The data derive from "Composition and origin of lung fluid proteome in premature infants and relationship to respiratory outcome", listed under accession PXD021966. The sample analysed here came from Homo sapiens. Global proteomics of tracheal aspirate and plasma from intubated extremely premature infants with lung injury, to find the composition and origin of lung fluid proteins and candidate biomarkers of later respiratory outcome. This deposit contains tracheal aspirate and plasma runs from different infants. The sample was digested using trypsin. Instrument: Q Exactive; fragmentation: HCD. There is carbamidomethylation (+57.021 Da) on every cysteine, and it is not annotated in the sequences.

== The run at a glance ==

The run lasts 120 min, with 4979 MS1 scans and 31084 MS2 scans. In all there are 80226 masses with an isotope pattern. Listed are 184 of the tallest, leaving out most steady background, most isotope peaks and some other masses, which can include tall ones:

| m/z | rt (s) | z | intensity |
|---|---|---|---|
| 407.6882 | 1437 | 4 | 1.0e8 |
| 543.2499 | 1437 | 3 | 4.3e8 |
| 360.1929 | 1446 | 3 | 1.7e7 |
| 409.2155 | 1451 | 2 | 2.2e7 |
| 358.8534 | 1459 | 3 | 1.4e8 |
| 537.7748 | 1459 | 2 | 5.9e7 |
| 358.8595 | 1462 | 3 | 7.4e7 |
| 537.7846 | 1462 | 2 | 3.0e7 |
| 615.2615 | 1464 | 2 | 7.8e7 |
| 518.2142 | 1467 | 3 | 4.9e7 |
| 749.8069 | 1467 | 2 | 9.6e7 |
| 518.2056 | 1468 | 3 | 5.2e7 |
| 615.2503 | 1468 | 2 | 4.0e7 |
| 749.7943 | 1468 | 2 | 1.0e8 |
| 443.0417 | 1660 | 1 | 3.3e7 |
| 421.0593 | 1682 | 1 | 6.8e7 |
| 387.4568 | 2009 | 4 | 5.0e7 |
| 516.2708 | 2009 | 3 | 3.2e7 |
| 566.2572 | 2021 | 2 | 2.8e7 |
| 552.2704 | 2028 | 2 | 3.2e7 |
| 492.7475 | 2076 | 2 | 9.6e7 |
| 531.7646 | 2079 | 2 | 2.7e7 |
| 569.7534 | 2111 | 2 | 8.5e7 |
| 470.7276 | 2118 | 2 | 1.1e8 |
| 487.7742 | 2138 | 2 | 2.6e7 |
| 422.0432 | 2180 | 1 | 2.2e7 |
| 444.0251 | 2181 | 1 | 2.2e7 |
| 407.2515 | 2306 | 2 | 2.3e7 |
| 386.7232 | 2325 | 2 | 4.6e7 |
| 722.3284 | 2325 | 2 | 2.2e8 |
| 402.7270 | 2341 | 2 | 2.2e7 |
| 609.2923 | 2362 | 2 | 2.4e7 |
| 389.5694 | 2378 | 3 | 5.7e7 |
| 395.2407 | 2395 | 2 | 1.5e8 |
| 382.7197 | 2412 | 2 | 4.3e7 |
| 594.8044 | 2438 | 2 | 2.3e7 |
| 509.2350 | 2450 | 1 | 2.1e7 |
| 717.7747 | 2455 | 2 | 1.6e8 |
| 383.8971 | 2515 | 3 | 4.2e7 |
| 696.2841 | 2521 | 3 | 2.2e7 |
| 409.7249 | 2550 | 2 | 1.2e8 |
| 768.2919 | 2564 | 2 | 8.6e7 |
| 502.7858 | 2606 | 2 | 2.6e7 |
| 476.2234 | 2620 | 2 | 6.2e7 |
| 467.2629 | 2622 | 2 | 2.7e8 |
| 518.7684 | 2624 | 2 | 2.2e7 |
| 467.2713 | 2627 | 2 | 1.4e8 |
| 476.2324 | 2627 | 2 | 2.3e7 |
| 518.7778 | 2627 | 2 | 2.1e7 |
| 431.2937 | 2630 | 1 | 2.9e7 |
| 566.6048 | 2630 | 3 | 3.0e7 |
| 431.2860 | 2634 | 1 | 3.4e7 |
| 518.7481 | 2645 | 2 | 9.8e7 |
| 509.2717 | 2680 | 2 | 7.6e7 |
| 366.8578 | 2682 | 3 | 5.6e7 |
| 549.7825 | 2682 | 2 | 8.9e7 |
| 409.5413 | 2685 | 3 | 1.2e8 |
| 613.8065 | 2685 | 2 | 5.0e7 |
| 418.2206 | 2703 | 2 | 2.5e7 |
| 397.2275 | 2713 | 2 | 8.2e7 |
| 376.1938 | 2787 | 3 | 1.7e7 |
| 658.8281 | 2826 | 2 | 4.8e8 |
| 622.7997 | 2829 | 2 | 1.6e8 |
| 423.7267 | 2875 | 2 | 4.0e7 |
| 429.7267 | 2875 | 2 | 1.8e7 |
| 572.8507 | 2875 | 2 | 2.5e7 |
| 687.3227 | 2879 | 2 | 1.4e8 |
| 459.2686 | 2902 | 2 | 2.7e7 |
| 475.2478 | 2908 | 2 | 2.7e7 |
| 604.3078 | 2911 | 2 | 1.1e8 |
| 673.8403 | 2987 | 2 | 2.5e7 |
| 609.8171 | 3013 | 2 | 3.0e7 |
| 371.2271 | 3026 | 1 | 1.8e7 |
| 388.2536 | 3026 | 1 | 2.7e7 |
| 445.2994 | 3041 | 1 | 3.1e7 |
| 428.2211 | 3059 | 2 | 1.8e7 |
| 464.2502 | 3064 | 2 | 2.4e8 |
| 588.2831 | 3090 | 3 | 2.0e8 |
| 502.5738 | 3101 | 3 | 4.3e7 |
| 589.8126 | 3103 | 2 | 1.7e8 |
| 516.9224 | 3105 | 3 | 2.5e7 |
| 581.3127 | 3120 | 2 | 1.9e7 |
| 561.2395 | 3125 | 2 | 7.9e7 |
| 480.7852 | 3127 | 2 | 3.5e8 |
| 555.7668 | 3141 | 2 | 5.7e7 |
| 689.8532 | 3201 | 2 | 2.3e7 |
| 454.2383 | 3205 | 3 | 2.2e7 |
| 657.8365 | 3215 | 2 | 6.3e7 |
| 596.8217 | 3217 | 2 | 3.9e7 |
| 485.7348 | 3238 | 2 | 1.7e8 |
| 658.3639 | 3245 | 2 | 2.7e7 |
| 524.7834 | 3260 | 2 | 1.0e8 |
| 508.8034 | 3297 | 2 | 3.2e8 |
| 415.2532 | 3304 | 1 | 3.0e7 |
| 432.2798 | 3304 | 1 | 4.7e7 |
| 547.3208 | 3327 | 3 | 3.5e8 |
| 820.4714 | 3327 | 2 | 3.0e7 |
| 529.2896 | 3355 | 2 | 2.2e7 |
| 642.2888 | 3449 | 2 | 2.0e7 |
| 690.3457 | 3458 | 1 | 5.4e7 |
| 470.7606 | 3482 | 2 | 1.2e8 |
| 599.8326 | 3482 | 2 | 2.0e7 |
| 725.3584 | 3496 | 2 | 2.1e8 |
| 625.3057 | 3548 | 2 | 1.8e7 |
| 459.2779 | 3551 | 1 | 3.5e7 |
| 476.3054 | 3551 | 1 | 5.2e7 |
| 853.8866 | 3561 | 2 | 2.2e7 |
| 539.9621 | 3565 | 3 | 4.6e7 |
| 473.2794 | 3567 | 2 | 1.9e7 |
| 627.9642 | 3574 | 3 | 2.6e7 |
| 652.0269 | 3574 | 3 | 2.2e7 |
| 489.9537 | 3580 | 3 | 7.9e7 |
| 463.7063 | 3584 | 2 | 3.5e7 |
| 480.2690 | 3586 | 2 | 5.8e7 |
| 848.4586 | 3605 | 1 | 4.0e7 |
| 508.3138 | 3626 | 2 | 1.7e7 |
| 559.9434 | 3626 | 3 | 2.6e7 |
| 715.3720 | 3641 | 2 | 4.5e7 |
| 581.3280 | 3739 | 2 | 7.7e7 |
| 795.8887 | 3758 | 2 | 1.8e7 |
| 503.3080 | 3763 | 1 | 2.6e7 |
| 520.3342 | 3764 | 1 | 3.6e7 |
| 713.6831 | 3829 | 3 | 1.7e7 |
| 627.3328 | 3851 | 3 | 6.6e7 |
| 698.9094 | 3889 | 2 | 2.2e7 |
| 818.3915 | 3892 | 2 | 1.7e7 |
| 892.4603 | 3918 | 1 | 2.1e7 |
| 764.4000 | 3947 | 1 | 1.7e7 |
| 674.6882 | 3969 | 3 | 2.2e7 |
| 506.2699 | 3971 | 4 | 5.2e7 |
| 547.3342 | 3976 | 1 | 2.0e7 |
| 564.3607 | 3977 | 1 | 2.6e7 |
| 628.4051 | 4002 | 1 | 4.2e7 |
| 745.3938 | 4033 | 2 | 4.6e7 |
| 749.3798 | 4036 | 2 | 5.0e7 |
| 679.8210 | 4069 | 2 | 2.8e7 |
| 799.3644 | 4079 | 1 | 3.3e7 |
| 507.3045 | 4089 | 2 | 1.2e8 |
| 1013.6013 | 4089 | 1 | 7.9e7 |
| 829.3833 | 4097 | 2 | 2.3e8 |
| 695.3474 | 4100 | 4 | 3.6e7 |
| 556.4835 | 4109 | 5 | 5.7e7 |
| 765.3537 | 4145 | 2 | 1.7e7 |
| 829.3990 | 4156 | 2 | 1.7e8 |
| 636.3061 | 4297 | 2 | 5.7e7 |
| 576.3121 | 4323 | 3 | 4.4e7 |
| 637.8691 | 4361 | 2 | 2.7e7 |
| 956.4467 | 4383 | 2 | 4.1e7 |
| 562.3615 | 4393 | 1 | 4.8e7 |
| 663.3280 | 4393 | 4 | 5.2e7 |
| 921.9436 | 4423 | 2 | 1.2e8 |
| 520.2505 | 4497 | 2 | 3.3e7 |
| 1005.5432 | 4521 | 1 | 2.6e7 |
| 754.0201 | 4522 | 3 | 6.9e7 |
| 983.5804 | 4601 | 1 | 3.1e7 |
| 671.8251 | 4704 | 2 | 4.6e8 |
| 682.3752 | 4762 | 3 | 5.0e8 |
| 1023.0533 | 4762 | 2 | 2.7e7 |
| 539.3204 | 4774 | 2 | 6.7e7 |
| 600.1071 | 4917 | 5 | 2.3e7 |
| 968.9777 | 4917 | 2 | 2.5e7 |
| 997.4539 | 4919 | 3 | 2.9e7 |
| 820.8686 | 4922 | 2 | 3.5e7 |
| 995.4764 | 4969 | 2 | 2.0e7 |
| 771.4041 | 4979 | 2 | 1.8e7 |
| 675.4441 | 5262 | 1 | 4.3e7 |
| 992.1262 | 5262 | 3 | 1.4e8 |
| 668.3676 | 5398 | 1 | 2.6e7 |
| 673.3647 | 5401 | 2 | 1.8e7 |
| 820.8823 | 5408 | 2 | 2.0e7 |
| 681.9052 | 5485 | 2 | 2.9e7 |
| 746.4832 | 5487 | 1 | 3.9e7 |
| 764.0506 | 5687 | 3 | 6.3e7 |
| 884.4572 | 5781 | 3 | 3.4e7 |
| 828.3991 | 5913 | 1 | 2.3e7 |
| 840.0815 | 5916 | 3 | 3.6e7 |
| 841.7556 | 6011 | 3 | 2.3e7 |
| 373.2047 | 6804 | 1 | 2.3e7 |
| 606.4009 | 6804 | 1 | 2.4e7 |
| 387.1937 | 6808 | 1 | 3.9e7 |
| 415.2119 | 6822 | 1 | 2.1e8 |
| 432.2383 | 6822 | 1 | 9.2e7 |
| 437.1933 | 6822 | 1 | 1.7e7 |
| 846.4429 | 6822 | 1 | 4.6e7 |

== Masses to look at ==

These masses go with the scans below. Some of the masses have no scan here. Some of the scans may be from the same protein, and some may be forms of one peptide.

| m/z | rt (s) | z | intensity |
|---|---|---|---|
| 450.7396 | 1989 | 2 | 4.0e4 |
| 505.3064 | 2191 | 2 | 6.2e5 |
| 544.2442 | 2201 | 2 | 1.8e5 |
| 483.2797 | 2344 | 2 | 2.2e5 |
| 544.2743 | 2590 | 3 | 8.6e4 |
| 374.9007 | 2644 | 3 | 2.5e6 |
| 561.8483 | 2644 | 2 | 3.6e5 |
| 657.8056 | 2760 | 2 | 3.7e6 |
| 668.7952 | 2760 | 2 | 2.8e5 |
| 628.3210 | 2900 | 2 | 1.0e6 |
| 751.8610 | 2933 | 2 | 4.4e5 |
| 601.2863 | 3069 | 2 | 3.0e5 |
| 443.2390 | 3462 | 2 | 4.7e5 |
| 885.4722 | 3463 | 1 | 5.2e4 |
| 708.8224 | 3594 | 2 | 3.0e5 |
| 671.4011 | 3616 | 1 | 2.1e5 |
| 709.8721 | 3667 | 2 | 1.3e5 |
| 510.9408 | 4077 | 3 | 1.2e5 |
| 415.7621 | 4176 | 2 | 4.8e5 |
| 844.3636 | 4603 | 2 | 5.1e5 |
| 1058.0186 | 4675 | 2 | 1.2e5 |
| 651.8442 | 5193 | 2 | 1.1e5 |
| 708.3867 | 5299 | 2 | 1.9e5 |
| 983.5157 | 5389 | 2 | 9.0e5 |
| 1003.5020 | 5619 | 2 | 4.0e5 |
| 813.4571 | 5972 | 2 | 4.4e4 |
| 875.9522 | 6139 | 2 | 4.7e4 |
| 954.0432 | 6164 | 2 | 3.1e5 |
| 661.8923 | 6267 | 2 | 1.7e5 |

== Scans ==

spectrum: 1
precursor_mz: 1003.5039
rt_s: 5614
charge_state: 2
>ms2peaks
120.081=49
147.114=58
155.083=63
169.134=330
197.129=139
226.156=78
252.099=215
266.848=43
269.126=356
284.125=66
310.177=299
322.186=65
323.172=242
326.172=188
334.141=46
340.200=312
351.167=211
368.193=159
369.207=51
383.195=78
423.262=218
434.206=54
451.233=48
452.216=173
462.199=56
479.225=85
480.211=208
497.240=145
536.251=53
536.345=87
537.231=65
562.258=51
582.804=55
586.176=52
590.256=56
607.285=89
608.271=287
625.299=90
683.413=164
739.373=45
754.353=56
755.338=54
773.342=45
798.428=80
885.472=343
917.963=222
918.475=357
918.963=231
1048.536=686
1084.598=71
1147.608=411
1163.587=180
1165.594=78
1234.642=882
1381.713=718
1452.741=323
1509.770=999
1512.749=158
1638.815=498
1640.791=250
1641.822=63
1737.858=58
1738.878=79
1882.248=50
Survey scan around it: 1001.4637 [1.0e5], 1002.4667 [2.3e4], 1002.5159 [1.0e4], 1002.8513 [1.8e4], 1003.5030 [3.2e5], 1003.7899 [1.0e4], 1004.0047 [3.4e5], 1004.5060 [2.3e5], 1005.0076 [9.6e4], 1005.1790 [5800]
Matched peaks:
ion	m/z
y(1)	147.114
y(2)	310.177
y(3)	423.262
y(4)	536.345
y(5)	683.413
y(6)	798.428
y(7)	885.472
y(8)	1048.536
y(9)	1147.608
y(10)	1234.642
y(11)	1381.713
y(12)	1452.741
y(13)	1509.770
y(14)	1638.815
y(15)	1737.858
y(16)²⁺	917.963
b(3)	269.126
b(4)	368.193
b(5)	497.240
b(7)	625.299
b(3)-NH3	252.099
b(4)-NH3	351.167
b(5)-H2O	479.225
b(5)-NH3	480.211
b(6)-H2O	536.251
b(6)-NH3	537.231
b(7)-H2O	607.285
b(7)-NH3	608.271
b(8)-H2O	754.353
b(8)-NH3	755.338
a(4)	340.200
GP internal	155.083
PV-CO internal	169.134
PV internal	197.129
PVE internal	326.172
GPVE internal	383.195
imm(F)	120.081
Leading candidate: NGPVEGAFSVYSDFLLYK
Estimated confidence: 99%
From: Cathepsin B (CTSB, P07858)

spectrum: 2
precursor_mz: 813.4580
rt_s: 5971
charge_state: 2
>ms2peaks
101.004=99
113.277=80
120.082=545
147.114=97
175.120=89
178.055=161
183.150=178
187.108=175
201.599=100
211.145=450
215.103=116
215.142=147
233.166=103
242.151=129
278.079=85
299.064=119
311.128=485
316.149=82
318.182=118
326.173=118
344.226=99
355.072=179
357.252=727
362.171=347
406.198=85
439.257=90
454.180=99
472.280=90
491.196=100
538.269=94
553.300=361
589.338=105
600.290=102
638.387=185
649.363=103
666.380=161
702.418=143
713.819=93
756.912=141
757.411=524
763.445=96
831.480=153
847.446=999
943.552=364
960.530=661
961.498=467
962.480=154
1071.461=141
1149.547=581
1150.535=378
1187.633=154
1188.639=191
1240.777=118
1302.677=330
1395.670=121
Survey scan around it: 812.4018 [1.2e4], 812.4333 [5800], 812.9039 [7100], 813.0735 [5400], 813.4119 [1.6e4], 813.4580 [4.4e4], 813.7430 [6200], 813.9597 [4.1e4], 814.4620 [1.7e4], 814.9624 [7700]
Matched peaks:
ion	m/z
y(1)	147.114
y(3)	357.252
y(4)	472.280
y(7)	847.446
y(8)	960.530
y(11)	1302.677
y(13)²⁺	756.912
b(2)	211.145
b(4)	439.257
b(5)	553.300
b(6)	666.380
b(6)-NH3	649.363
a(2)	183.150
a(6)	638.387
PLD internal	326.173
PFMD internal	491.196
imm(F)	120.082
Leading candidate: LPLDNILPFMDPLK
Estimated confidence: 99%
From: Secretoglobin family 3A member 2 (SCGB3A2, Q96PL1)

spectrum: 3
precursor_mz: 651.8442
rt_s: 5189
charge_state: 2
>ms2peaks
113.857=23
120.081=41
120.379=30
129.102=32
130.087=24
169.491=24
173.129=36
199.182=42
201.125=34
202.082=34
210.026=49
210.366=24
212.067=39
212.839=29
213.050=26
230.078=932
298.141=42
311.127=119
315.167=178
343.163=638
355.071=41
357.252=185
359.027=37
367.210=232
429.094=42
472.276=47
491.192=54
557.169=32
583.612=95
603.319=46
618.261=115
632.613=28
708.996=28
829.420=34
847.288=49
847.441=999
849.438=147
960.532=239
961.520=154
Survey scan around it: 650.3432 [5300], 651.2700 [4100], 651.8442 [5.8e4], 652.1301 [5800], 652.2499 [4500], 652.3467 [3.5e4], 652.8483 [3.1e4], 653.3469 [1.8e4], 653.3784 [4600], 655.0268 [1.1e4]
Against scan 2, this peptide measures about 323.23 Da lighter. The peaks in common include scan 2's y(3), y(4), y(7) and y(8). Moved by the same mass: that scan's b(5) to 230.078 (b(2) here).
Matched peaks:
ion	m/z
y(3)	357.252
y(4)	472.276
y(5)	603.319
y(7)	847.441
y(8)	960.532
b(2)	230.078
b(3)	343.163
y(1)-H2O	129.102
y(1)-NH3	130.087
b(2)-H2O	212.067
b(2)-NH3	213.050
a(2)	202.082
a(3)	315.167
imm(F)	120.081
Leading candidate: DNILPFMDPLK
Estimated confidence: 99%
From: Secretoglobin family 3A member 2 (SCGB3A2, Q96PL1)

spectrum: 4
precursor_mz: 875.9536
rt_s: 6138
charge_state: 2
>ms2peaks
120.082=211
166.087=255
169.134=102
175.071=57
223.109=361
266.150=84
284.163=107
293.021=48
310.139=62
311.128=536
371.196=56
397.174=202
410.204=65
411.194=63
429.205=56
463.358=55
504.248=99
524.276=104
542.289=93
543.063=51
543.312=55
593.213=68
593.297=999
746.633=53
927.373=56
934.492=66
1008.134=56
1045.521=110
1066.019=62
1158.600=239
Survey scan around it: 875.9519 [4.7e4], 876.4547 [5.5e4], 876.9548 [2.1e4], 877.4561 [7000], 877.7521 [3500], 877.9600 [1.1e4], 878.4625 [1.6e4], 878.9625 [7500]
Matched peaks:
ion	m/z
y(1)	166.087
y(2)	223.109
y(3)	310.139
y(4)	397.174
y(6)	593.297
b(4)	429.205
b(5)	542.289
b(9)	1045.521
b(10)	1158.600
b(4)-H2O	411.194
b(5)-H2O	524.276
SS internal	175.071
PVS-H2O internal	266.150
PVS internal	284.163
PVSS internal	371.196
LFDQ internal	504.248
imm(F)	120.082
Leading candidate: EEGLILFDQIPVSSGF
Estimated confidence: 99%
From: Mucin-5B (MUC5B, Q9HC84)

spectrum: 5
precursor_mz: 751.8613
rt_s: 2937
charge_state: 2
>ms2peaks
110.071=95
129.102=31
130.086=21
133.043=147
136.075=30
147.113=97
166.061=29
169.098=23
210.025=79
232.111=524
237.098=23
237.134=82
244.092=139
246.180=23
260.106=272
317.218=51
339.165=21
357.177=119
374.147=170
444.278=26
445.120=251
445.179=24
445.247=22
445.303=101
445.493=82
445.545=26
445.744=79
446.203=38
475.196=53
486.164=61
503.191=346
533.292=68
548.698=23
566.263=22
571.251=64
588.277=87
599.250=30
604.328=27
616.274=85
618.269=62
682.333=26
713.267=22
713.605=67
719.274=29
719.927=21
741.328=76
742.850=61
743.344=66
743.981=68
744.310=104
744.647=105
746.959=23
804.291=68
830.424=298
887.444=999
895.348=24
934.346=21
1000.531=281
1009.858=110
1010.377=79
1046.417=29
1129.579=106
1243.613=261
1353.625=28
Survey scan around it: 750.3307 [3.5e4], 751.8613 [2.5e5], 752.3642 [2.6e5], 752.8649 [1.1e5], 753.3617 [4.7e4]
Matched peaks:
ion	m/z
y(1)	147.113
y(2)	246.180
y(3)	317.218
y(5)	533.292
y(6)	604.328
y(8)	830.424
y(9)	887.444
y(10)	1000.531
y(11)	1129.579
y(12)	1243.613
b(2)	260.106
b(3)	374.147
b(4)	503.191
b(5)	616.274
y(1)-H2O	129.102
y(1)-NH3	130.086
b(4)-NH3	486.164
b(5)-NH3	599.250
a(1)	133.043
a(2)	232.111
a(4)	475.196
a(5)	588.277
prec-H2O²⁺	742.850
prec-NH3²⁺	743.344
NE internal	244.092
NEL-H2O internal	339.165
NEL internal	357.177
Leading candidate: CVNELGPEASEAVK
Estimated confidence: 99%
From: Secretoglobin family 3A member 2 (SCGB3A2, Q96PL1)

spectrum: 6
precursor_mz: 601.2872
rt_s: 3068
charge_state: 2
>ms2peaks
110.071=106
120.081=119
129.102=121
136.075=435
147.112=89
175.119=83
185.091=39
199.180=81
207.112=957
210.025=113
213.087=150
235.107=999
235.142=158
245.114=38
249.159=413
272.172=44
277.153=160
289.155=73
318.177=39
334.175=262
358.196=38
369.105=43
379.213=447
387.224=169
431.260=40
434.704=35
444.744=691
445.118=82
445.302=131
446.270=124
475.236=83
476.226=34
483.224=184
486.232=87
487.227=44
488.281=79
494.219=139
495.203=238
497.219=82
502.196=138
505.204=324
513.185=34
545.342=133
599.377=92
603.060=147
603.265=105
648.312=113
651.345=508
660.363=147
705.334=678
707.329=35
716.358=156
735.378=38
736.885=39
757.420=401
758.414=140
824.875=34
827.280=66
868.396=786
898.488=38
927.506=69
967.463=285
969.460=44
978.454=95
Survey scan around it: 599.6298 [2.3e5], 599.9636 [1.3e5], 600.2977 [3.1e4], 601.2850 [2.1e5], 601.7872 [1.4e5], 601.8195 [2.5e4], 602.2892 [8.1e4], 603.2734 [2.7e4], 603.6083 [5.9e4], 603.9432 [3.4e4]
Matched peaks:
ion	m/z
y(1)	147.112
y(3)	318.177
y(4)	431.260
y(6)	648.312
y(7)	705.334
y(8)	868.396
y(8)²⁺	434.704
y(9)	967.463
b(2)	235.107
b(3)	334.175
y(1)-H2O	129.102
a(2)	207.112
imm(F)	120.081
imm(Y)	136.075
Leading candidate: SFVYGGCLGNK
Estimated confidence: 99%
From: Kunitz-type protease inhibitor 1 (SPINT1, O43278)

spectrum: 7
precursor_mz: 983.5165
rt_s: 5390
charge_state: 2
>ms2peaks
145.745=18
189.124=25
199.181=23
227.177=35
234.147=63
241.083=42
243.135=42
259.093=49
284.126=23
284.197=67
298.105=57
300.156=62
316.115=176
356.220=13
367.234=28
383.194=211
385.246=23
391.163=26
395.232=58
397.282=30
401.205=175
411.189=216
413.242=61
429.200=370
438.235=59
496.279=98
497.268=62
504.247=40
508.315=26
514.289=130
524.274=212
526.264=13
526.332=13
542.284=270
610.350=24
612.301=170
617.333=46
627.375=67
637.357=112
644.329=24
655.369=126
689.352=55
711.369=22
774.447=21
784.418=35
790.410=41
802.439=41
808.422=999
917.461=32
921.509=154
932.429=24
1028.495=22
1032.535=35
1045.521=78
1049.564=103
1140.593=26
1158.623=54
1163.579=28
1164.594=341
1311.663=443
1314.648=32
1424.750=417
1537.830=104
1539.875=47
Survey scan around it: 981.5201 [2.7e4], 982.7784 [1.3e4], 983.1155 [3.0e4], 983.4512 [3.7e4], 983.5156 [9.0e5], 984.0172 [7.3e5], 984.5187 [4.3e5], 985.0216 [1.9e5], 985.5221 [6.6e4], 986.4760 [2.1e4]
Compared with scan 4, this peptide measures about 215.13 Da heavier. Shared peaks include scan 4's b(4), b(5) and b(9). Shifted by that mass: scan 4's y(2) to 438.235 (y(4) here), y(4) to 612.301 (y(6) here), y(6) to 808.422 (y(8) here).
Matched peaks:
ion	m/z
y(2)	234.147
y(4)	438.235
y(6)	612.301
y(7)	711.369
y(8)	808.422
y(9)	921.509
y(10)	1049.564
y(11)	1164.594
y(12)	1311.663
y(13)	1424.750
y(14)	1537.830
b(2)	259.093
b(3)	316.115
b(4)	429.200
b(5)	542.284
b(6)	655.369
b(7)	802.439
b(8)	917.461
b(9)	1045.521
y(8)-H2O	790.410
y(10)-NH3	1032.535
b(2)-H2O	241.083
b(3)-H2O	298.105
b(4)-H2O	411.189
b(5)-H2O	524.274
b(6)-H2O	637.357
b(9)-NH3	1028.495
b(10)-H2O	1140.593
a(4)	401.205
a(5)	514.289
a(6)	627.375
a(7)	774.447
LI-CO internal	199.181
LI internal	227.177
GLI internal	284.197
EGL internal	300.156
FDQ internal	391.163
GLIL internal	397.282
EGLI internal	413.242
LFDQ internal	504.247
Leading candidate: EEGLILFDQIPVSSGFSK
Estimated confidence: 99%
From: Mucin-5B (MUC5B, Q9HC84)

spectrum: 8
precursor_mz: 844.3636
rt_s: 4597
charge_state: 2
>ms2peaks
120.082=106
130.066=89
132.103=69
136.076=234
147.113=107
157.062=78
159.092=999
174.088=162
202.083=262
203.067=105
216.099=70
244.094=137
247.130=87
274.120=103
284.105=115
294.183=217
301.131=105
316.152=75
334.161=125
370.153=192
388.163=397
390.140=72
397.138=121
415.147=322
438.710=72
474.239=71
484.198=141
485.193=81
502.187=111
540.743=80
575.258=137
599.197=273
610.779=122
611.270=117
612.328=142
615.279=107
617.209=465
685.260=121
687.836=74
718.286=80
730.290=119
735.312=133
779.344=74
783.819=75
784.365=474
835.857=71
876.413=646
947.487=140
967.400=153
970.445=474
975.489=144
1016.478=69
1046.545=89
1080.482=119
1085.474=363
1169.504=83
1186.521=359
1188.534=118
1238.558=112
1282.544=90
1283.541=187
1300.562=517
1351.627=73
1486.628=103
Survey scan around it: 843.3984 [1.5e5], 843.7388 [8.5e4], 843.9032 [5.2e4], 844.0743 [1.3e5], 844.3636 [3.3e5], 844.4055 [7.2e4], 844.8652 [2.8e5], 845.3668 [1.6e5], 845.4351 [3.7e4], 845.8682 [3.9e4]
Matched peaks:
ion	m/z
y(1)	147.113
y(2)	294.183
y(7)	784.365
y(8)	970.445
y(9)	1085.474
y(10)	1186.521
y(11)	1300.562
b(2)	202.083
b(3)	388.163
b(6)	718.286
y(10)-NH3	1169.504
y(11)-H2O	1282.544
y(11)-NH3	1283.541
y(12)-NH3²⁺	735.312
b(3)-H2O	370.153
b(4)-H2O	484.198
a(2)	174.088
prec-NH3²⁺	835.857
NT internal	216.099
SW internal	274.120
WN internal	301.131
imm(F)	120.082
imm(W)	159.092
Leading candidate: NSWNTDWGDNGFFK
Estimated confidence: 99%
From: Cathepsin B (CTSB, P07858)

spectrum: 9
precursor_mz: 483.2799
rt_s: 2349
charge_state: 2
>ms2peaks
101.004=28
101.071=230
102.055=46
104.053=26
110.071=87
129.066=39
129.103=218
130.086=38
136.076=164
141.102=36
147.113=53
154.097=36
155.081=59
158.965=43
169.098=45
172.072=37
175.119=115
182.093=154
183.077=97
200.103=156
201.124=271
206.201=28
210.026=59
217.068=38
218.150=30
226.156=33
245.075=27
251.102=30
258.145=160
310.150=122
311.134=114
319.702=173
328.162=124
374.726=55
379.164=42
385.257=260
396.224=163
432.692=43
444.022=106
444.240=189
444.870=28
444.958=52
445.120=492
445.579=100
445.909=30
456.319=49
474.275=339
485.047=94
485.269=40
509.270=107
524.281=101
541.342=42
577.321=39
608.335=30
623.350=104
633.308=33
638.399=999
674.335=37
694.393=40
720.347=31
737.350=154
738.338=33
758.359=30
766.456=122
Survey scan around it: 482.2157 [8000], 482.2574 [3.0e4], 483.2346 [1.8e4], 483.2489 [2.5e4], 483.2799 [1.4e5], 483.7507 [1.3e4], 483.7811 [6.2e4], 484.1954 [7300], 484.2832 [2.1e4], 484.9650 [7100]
Matched peaks:
ion	m/z
y(1)	175.119
y(3)	385.257
y(5)	541.342
y(6)	638.399
y(6)²⁺	319.702
y(7)	766.456
b(2)	200.103
b(3)	328.162
b(2)-H2O	182.093
b(2)-NH3	183.077
b(3)-H2O	310.150
b(3)-NH3	311.134
a(1)	101.071
prec-H2O²⁺	474.275
PG internal	155.081
Leading candidate: QAQPGVPLR
Estimated confidence: 99%
From: Mucin-5B (MUC5B, Q9HC84)

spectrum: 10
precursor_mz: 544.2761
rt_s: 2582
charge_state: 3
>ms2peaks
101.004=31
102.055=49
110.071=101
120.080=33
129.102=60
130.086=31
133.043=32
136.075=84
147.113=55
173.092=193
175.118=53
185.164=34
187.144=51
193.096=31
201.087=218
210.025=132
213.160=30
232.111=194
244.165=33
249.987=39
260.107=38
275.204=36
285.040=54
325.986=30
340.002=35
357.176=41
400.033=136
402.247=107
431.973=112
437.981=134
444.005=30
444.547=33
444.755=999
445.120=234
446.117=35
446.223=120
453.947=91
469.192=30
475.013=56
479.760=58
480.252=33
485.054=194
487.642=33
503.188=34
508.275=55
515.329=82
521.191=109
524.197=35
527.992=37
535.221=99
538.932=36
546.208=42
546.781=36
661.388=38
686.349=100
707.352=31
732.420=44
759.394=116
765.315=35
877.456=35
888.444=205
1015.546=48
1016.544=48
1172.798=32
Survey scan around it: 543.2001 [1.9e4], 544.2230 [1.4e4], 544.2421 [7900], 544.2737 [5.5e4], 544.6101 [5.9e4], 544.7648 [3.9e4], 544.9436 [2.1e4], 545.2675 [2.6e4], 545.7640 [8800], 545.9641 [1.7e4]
Against scan 5, this peptide measures about 128.10 Da heavier. Recurring here: scan 5's b(2), b(4) and y(1). Moved by the same mass: that scan's y(5) to 661.388 (y(6) here), y(6) to 732.420 (y(7) here), y(9) to 1015.546 (y(10) here).
Matched peaks:
ion	m/z
y(1)	147.113
y(2)	275.204
y(6)	661.388
y(7)	732.420
y(9)²⁺	479.760
y(10)	1015.546
y(10)²⁺	508.275
y(13)²⁺	686.349
b(2)	260.107
b(4)	503.188
y(1)-H2O	129.102
y(1)-NH3	130.086
a(1)	133.043
a(2)	232.111
imm(E)	102.055
y(10) iso1	1016.544
Leading candidate: CVNELGPEASEAVKK
Estimated confidence: 90%
From: Secretoglobin family 3A member 2 (SCGB3A2, Q96PL1)

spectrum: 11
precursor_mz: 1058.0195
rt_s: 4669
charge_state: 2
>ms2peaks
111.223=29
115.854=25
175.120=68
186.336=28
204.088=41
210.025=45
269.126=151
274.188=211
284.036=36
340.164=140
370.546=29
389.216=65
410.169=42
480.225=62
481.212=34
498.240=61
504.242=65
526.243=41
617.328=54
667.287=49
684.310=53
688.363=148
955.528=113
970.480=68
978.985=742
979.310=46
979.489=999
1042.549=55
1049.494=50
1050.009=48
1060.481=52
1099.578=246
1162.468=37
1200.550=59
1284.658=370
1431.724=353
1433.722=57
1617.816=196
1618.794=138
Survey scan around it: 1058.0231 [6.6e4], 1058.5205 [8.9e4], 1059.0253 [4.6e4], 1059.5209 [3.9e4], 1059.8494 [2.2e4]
Matched peaks:
ion	m/z
y(1)	175.120
y(2)	274.188
y(3)	389.216
y(4)	504.242
y(5)	617.328
y(6)	688.363
y(9)	955.528
y(10)	1042.549
y(11)	1099.578
y(13)	1284.658
y(14)	1431.724
y(15)	1617.816
y(19)²⁺	978.985
b(6)	498.240
b(7)	684.310
y(19)-NH3²⁺	970.480
b(5)-NH3	410.169
b(6)-H2O	480.225
b(6)-NH3	481.212
b(7)-NH3	667.287
prec-NH3²⁺	1049.494
PGN internal	269.126
APGN internal	340.164
PGNAW internal	526.243
y(19)²⁺ iso1	979.489
Leading candidate: SAPGNAWFGQGSGPIALDDVR
Estimated confidence: 99%
From: Scavenger receptor cysteine-rich domain-containing protein DMBT1 (DMBT1, Q9UGM3)

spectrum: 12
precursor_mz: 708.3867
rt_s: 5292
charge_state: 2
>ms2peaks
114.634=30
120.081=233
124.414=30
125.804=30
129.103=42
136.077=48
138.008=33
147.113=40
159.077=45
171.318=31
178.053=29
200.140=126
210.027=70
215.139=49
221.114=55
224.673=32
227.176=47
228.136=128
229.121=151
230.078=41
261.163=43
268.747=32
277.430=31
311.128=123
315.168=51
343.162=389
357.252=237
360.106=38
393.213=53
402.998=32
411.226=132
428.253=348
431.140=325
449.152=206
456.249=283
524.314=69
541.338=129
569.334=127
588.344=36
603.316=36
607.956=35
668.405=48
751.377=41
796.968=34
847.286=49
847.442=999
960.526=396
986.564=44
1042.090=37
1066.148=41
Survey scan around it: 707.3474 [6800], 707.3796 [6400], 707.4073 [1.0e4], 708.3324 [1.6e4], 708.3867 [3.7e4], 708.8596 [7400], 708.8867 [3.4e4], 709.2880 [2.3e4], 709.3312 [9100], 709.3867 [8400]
Against scan 3, the neutral mass is about 113.09 Da heavier. Recurring here: that scan's y(3), y(5), y(7) and y(8). Shifted by that mass: that scan's b(2) to 343.162 (b(3) here), b(3) to 456.249 (b(4) here).
Matched peaks:
ion	m/z
y(1)	147.113
y(3)	357.252
y(5)	603.316
y(7)	847.442
y(8)	960.526
b(2)	229.121
b(3)	343.162
b(4)	456.249
b(5)	569.334
y(1)-H2O	129.103
a(3)	315.168
a(4)	428.253
a(5)	541.338
NI-CO internal	200.140
IL internal	227.176
NI internal	228.136
DN internal	230.078
imm(F)	120.081
Leading candidate: LDNILPFMDPLK
Estimated confidence: 99%
From: Secretoglobin family 3A member 2 (SCGB3A2, Q96PL1)

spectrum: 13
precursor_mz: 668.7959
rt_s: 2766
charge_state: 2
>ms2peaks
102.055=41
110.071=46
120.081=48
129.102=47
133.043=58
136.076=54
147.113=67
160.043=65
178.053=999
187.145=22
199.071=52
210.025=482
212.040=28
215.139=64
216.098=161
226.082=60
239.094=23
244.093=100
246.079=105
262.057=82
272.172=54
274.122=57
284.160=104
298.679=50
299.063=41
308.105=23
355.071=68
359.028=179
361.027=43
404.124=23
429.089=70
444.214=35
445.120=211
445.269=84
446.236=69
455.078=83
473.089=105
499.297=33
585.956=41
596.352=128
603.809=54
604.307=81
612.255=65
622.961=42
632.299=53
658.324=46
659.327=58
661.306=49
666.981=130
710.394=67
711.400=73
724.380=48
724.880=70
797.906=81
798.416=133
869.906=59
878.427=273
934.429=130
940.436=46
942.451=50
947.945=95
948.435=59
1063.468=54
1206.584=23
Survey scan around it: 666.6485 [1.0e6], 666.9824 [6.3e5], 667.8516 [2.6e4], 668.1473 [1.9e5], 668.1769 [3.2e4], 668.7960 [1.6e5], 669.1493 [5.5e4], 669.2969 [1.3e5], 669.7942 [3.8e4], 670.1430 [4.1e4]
Matched peaks: nothing assigned
Leading candidate: no confident match

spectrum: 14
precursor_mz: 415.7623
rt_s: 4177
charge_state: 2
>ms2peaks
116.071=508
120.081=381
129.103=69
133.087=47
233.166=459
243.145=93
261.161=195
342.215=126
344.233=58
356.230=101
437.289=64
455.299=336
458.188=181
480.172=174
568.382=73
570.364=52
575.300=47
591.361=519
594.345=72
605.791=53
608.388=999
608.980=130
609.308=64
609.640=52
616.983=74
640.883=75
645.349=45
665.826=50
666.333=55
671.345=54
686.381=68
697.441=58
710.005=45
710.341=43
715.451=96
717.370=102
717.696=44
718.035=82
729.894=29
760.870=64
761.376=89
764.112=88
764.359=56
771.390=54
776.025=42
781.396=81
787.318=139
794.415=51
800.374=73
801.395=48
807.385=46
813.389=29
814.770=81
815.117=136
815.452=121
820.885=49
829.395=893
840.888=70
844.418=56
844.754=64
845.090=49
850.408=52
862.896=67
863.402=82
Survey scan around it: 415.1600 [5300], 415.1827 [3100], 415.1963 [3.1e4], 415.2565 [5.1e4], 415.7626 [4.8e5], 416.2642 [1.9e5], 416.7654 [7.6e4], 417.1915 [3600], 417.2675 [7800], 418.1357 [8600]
Matched peaks: nothing assigned
Leading candidate: no peptide assigned

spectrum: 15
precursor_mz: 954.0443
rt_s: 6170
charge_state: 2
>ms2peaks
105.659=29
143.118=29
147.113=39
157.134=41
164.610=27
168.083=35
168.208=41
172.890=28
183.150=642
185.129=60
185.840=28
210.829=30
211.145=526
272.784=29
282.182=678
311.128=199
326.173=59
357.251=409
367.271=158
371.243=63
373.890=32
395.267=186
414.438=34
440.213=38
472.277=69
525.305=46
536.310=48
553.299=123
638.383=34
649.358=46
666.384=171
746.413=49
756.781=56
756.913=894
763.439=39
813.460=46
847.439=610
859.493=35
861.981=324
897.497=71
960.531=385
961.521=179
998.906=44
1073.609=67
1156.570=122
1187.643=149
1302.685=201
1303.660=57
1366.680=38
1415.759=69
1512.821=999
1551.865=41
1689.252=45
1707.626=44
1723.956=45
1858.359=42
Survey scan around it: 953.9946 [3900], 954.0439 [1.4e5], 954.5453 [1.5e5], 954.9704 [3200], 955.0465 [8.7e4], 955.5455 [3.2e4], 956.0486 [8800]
Against scan 2, the neutral mass is about 281.17 Da heavier. The peaks in common include scan 2's y(1), y(3), y(4), y(7), y(8), y(11) and y(13)²⁺.
Matched peaks:
ion	m/z
y(1)	147.113
y(3)	357.251
y(4)	472.277
y(7)	847.439
y(8)	960.531
y(9)	1073.609
y(10)	1187.643
y(11)	1302.685
y(12)	1415.759
y(13)	1512.821
y(13)²⁺	756.913
y(14)²⁺	813.460
y(15)²⁺	861.981
y(16)²⁺	897.497
b(2)	185.129
b(3)	282.182
b(4)	395.267
a(2)	157.134
a(4)	367.271
PL-CO internal	183.150
PL internal	211.145
PLD internal	326.173
PLDN internal	440.213
PLPLD internal	536.310
PLDNI internal	553.299
PLDNIL internal	666.384
Leading candidate: LAPLPLDNILPFMDPLK
Estimated confidence: 99%
From: Secretoglobin family 3A member 2 (SCGB3A2, Q96PL1)

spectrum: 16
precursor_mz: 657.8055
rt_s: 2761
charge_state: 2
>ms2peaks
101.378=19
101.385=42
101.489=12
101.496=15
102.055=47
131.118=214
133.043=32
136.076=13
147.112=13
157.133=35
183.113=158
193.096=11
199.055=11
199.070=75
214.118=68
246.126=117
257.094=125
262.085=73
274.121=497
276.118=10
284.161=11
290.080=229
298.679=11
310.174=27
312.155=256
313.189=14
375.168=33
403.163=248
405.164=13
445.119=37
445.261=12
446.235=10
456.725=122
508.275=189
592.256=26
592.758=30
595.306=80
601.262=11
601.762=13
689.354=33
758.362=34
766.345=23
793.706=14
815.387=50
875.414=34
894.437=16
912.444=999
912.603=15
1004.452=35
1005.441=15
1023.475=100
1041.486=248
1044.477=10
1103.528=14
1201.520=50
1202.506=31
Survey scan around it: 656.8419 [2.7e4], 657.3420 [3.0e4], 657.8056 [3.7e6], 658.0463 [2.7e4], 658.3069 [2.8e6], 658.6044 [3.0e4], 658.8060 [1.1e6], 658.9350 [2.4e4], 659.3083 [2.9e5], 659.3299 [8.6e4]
Matched peaks:
ion	m/z
y(1)	147.112
y(2)	310.174
y(4)	508.275
y(5)	595.306
y(6)	758.362
y(7)	815.387
y(8)	912.444
y(8)²⁺	456.725
y(9)	1041.486
y(10)	1201.520
y(10)²⁺	601.262
b(2)	274.121
b(3)	403.163
b(9)	1005.441
y(8)-H2O	894.437
y(9)-H2O	1023.475
y(10)-H2O²⁺	592.256
a(2)	246.126
a(3)	375.168
CE-CO internal	262.085
CE internal	290.080
imm(E)	102.055
imm(C(cam))	133.043
imm(Y)	136.076
y(10)-H2O²⁺ iso1	592.758
y(10)²⁺ iso1	601.762
Leading candidate: ICEPGYSPTYK
Estimated confidence: 99%
From: Cathepsin B (CTSB, P07858)

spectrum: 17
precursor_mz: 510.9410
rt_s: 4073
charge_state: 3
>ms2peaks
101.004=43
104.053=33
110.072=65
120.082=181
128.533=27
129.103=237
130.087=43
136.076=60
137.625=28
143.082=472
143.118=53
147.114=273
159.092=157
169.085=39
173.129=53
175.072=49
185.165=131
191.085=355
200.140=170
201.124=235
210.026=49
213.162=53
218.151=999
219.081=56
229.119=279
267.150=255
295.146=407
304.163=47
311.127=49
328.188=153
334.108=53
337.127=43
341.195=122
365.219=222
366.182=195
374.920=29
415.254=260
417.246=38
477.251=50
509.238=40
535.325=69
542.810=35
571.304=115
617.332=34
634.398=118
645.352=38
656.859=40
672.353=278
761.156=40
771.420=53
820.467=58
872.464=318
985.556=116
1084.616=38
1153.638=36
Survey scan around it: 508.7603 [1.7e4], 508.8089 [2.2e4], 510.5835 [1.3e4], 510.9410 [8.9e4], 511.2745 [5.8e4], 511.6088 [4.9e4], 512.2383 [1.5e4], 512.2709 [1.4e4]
Matched peaks:
ion	m/z
y(1)	147.114
y(3)	341.195
y(5)	571.304
y(6)	672.353
y(7)	771.420
y(8)	872.464
y(9)	985.556
y(10)	1084.616
y(10)²⁺	542.810
b(2)	219.081
b(3)	334.108
y(1)-H2O	129.103
y(1)-NH3	130.087
a(2)	191.085
DIV internal	328.188
LTVT internal	415.254
imm(M)	104.053
imm(H)	110.072
Leading candidate: SMDIVLTVTMVHGK
Estimated confidence: 99%
From: Mucin-5B (MUC5B, Q9HC84)

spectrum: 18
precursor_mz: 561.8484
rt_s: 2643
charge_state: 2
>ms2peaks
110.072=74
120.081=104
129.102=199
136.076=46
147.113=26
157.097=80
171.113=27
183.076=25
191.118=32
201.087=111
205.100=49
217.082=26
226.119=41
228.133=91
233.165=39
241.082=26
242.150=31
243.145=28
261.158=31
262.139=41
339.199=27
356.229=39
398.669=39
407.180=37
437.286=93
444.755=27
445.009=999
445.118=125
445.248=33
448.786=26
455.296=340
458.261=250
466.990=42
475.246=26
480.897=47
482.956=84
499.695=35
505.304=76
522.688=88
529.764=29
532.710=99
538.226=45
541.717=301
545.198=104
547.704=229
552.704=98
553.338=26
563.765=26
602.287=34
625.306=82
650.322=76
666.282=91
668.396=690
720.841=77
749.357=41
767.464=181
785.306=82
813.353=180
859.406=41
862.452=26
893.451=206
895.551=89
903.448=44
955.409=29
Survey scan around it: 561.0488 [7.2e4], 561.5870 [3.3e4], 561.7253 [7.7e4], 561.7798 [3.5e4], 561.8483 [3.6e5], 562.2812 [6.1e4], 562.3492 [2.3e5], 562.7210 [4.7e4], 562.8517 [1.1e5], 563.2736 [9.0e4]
Matched peaks:
ion	m/z
y(1)	147.113
y(2)	262.139
y(4)	458.261
y(6)	668.396
y(7)	767.464
y(8)	895.551
y(9)²⁺	505.304
b(2)	228.133
b(3)	356.229
b(4)	455.296
y(1)-H2O	129.102
b(3)-NH3	339.199
b(4)-H2O	437.286
prec-NH3²⁺	553.338
Leading candidate: INKVPLPVDK
Estimated confidence: 99%
From: Secretoglobin family 3A member 2 (SCGB3A2, Q96PL1)

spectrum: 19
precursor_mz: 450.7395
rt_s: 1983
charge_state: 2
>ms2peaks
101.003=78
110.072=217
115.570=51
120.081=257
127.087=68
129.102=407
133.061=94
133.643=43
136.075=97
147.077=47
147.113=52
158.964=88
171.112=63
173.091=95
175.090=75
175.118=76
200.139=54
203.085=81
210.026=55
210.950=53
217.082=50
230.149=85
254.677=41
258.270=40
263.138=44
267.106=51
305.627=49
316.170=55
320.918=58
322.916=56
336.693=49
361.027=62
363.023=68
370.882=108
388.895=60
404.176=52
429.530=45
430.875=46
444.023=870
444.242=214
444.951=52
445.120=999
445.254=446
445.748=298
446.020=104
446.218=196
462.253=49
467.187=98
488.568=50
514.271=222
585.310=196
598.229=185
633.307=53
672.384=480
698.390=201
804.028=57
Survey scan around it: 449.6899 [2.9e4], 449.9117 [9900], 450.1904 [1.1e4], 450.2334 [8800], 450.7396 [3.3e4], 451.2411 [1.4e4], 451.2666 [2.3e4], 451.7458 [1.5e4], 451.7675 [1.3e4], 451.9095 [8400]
Matched peaks:
ion	m/z
y(1)	175.118
y(5)	514.271
y(6)	585.310
y(7)	698.390
b(2)	203.085
b(3)	316.170
a(2)	175.090
Leading candidate: AMLAPGNAR
Estimated confidence: 65%
From: Scavenger receptor cysteine-rich domain-containing protein DMBT1 (DMBT1, Q9UGM3), if the peptide is right

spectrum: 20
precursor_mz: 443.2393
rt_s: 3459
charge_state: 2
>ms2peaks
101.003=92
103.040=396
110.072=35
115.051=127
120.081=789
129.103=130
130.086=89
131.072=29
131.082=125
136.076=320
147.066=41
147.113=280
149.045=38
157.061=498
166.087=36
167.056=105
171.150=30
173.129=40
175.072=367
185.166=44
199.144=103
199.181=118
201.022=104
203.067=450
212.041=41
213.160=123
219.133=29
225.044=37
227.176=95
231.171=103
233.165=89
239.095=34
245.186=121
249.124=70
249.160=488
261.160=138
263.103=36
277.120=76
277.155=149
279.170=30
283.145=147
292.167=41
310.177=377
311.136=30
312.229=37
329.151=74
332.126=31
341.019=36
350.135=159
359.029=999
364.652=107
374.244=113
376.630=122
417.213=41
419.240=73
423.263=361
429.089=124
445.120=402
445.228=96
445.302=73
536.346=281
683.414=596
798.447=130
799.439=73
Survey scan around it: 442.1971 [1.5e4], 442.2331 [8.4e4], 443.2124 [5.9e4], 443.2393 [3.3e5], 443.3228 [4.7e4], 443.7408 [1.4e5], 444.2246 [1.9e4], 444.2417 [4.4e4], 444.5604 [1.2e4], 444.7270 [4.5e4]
Compared with scan 1, the neutral mass is about 1120.53 Da lighter. The peaks in common include that scan's y(1), y(2), y(3), y(4) and y(5).
Matched peaks:
ion	m/z
y(1)	147.113
y(2)	310.177
y(3)	423.263
y(4)	536.346
y(5)	683.414
y(6)	798.447
b(2)	203.067
b(3)	350.135
y(1)-H2O	129.103
y(1)-NH3	130.086
y(2)-H2O	292.167
b(3)-H2O	332.126
a(2)	175.072
LL-CO internal	199.181
LL internal	227.176
FL-CO internal	233.165
LY-CO internal	249.160
FL internal	261.160
DF internal	263.103
LY internal	277.155
FLL internal	374.244
imm(F)	120.081
imm(Y)	136.076
Leading candidate: SDFLLYK
Estimated confidence: 99%
From: Cathepsin B (CTSB, P07858)

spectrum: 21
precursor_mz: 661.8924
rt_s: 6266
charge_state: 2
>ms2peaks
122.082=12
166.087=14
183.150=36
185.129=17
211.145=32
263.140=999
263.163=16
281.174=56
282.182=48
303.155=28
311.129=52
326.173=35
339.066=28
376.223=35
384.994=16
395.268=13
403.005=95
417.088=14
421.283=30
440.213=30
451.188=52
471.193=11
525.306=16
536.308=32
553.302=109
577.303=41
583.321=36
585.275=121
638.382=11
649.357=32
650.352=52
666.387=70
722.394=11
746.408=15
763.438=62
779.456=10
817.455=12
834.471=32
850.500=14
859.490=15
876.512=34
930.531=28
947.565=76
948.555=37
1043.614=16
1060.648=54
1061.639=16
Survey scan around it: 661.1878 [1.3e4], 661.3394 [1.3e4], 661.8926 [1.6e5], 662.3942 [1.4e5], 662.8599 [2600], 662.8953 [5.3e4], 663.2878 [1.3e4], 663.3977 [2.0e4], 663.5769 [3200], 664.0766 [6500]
Against scan 15, the neutral mass is about 584.30 Da lighter. Recurring here: scan 15's b(2), b(3) and b(4). Moved by the same mass: scan 15's y(7) to 263.140 (y(2) here), y(8) to 376.223 (y(3) here).
Matched peaks:
ion	m/z
y(1)	166.087
y(2)	263.140
y(3)	376.223
b(2)	185.129
b(3)	282.182
b(4)	395.268
b(8)	834.471
b(9)	947.565
b(10)	1060.648
b(8)-NH3	817.455
b(9)-NH3	930.531
b(10)-NH3	1043.614
PL-CO internal	183.150
PL internal	211.145
PLD internal	326.173
PLPL internal	421.283
PLDN internal	440.213
PLPLD internal	536.308
PLDNI internal	553.302
PLPLDN internal	650.352
PLDNIL internal	666.387
Leading candidate: LAPLPLDNILPF
Estimated confidence: 99%
From: Secretoglobin family 3A member 2 (SCGB3A2, Q96PL1)

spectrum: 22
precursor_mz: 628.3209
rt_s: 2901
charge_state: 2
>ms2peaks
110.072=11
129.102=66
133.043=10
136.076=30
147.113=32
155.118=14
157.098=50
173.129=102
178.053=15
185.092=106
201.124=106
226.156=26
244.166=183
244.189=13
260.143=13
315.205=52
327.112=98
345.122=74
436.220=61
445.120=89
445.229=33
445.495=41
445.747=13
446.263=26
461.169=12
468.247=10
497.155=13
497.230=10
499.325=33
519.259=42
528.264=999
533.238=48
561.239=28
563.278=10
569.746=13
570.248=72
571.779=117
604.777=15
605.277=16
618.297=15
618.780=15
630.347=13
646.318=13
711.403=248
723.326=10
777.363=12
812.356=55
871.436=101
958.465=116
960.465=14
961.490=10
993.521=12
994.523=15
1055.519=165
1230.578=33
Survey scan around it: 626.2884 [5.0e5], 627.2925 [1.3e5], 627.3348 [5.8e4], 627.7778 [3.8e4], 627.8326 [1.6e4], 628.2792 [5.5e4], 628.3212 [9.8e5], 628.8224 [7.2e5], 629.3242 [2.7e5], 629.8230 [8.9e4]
Matched peaks:
ion	m/z
y(1)	147.113
y(2)	244.166
y(3)	315.205
y(5)	499.325
y(7)	711.403
y(8)	871.436
y(8)²⁺	436.220
y(9)	958.465
y(10)	1055.519
y(10)²⁺	528.264
y(11)²⁺	571.779
b(2)	201.124
y(1)-H2O	129.102
y(2)-H2O	226.156
y(10)-H2O²⁺	519.259
a(2)	173.129
SP-CO internal	157.098
SP internal	185.092
PSC-H2O internal	327.112
PSC internal	345.122
PDALA internal	468.247
imm(C(cam))	133.043
Leading candidate: LSPSCPDALAPK
Estimated confidence: 99%
From: Mucin-5B (MUC5B, Q9HC84) (or a close relative)

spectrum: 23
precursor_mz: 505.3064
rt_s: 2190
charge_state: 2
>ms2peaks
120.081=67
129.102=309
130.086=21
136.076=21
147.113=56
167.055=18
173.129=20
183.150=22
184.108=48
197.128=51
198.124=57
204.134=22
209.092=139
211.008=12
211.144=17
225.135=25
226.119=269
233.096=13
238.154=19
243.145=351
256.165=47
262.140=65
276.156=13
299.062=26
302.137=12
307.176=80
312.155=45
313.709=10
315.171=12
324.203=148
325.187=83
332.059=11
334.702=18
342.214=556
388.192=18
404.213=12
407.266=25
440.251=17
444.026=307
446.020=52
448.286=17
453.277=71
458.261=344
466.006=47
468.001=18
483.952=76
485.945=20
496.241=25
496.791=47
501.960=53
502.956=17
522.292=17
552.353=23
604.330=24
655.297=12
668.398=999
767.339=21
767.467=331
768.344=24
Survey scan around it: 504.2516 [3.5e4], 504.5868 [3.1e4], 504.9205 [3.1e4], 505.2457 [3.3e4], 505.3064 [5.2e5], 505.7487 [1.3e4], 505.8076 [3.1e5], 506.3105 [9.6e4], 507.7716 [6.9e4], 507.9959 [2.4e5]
Compared with scan 18, the neutral mass is about 113.08 Da lighter. Recurring here: scan 18's y(1), y(2), y(4), y(6) and y(7). Moved by the same mass: scan 18's b(3) to 243.145 (b(2) here), b(4) to 342.214 (b(3) here).
Matched peaks:
ion	m/z
y(1)	147.113
y(2)	262.140
y(4)	458.261
y(6)	668.398
y(6)²⁺	334.702
y(7)	767.467
y(8)²⁺	448.286
b(2)	243.145
b(3)	342.214
b(5)	552.353
y(1)-H2O	129.102
y(1)-NH3	130.086
y(4)-H2O	440.251
b(2)-H2O	225.135
b(2)-NH3	226.119
b(3)-H2O	324.203
b(3)-NH3	325.187
prec-NH3²⁺	496.791
PL-CO internal	183.150
VP internal	197.128
PL internal	211.144
PVD internal	312.155
VPLP internal	407.266
PLPVD internal	522.292
Leading candidate: NKVPLPVDK
Estimated confidence: 99%
From: Secretoglobin family 3A member 2 (SCGB3A2, Q96PL1)

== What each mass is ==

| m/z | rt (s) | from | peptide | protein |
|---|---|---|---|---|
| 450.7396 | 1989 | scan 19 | AMLAPGNAR (uncertain) | DMBT1, if the peptide is right |
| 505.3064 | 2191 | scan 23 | NKVPLPVDK | SCGB3A2 |
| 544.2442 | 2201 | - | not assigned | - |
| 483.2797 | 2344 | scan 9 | QAQPGVPLR | MUC5B |
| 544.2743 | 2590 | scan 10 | CVNELGPEASEAVKK | SCGB3A2 |
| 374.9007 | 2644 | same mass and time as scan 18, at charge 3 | INKVPLPVDK | SCGB3A2 |
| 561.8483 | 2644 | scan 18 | INKVPLPVDK | SCGB3A2 |
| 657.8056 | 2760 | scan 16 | ICEPGYSPTYK | CTSB |
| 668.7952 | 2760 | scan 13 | not assigned | - |
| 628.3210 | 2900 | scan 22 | LSPSCPDALAPK | MUC5B (or a close relative) |
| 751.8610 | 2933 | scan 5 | CVNELGPEASEAVK | SCGB3A2 |
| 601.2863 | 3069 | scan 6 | SFVYGGCLGNK | SPINT1 |
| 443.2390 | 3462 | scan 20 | SDFLLYK | CTSB |
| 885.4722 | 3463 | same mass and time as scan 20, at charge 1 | SDFLLYK | CTSB |
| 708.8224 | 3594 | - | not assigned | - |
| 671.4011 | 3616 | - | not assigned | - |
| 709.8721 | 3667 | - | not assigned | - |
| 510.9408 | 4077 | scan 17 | SMDIVLTVTMVHGK | MUC5B |
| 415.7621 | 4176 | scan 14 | not assigned | - |
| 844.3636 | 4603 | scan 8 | NSWNTDWGDNGFFK | CTSB |
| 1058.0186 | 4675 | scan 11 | SAPGNAWFGQGSGPIALDDVR | DMBT1 |
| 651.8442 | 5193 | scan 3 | DNILPFMDPLK | SCGB3A2 |
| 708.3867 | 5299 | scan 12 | LDNILPFMDPLK | SCGB3A2 |
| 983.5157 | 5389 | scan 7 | EEGLILFDQIPVSSGFSK | MUC5B |
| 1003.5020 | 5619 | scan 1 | NGPVEGAFSVYSDFLLYK | CTSB |
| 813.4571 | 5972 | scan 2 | LPLDNILPFMDPLK | SCGB3A2 |
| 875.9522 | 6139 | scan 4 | EEGLILFDQIPVSSGF | MUC5B |
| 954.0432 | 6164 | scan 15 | LAPLPLDNILPFMDPLK | SCGB3A2 |
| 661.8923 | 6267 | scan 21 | LAPLPLDNILPF | SCGB3A2 |

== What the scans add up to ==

- Scans 1, 8, 16 and 20: 4 peptides of Cathepsin B (CTSB, P07858). These scans cover residues 210-220, 246-263 and 298-311 of its 339 residues.
- Scans 2, 3, 5, 10, 12, 15, 18, 21 and 23: 9 peptides of Secretoglobin family 3A member 2 (SCGB3A2, Q96PL1). These scans cover residues 24-50 and 70-84 of its 93 residues.
- Scans 4, 7, 9, 17 and 22: 5 peptides of Mucin-5B (MUC5B, Q9HC84). These scans cover residues 1057-1068, 2363-2371 and 5142-5173 of its 5762 residues. 1 of the peptides could also come from a close relative.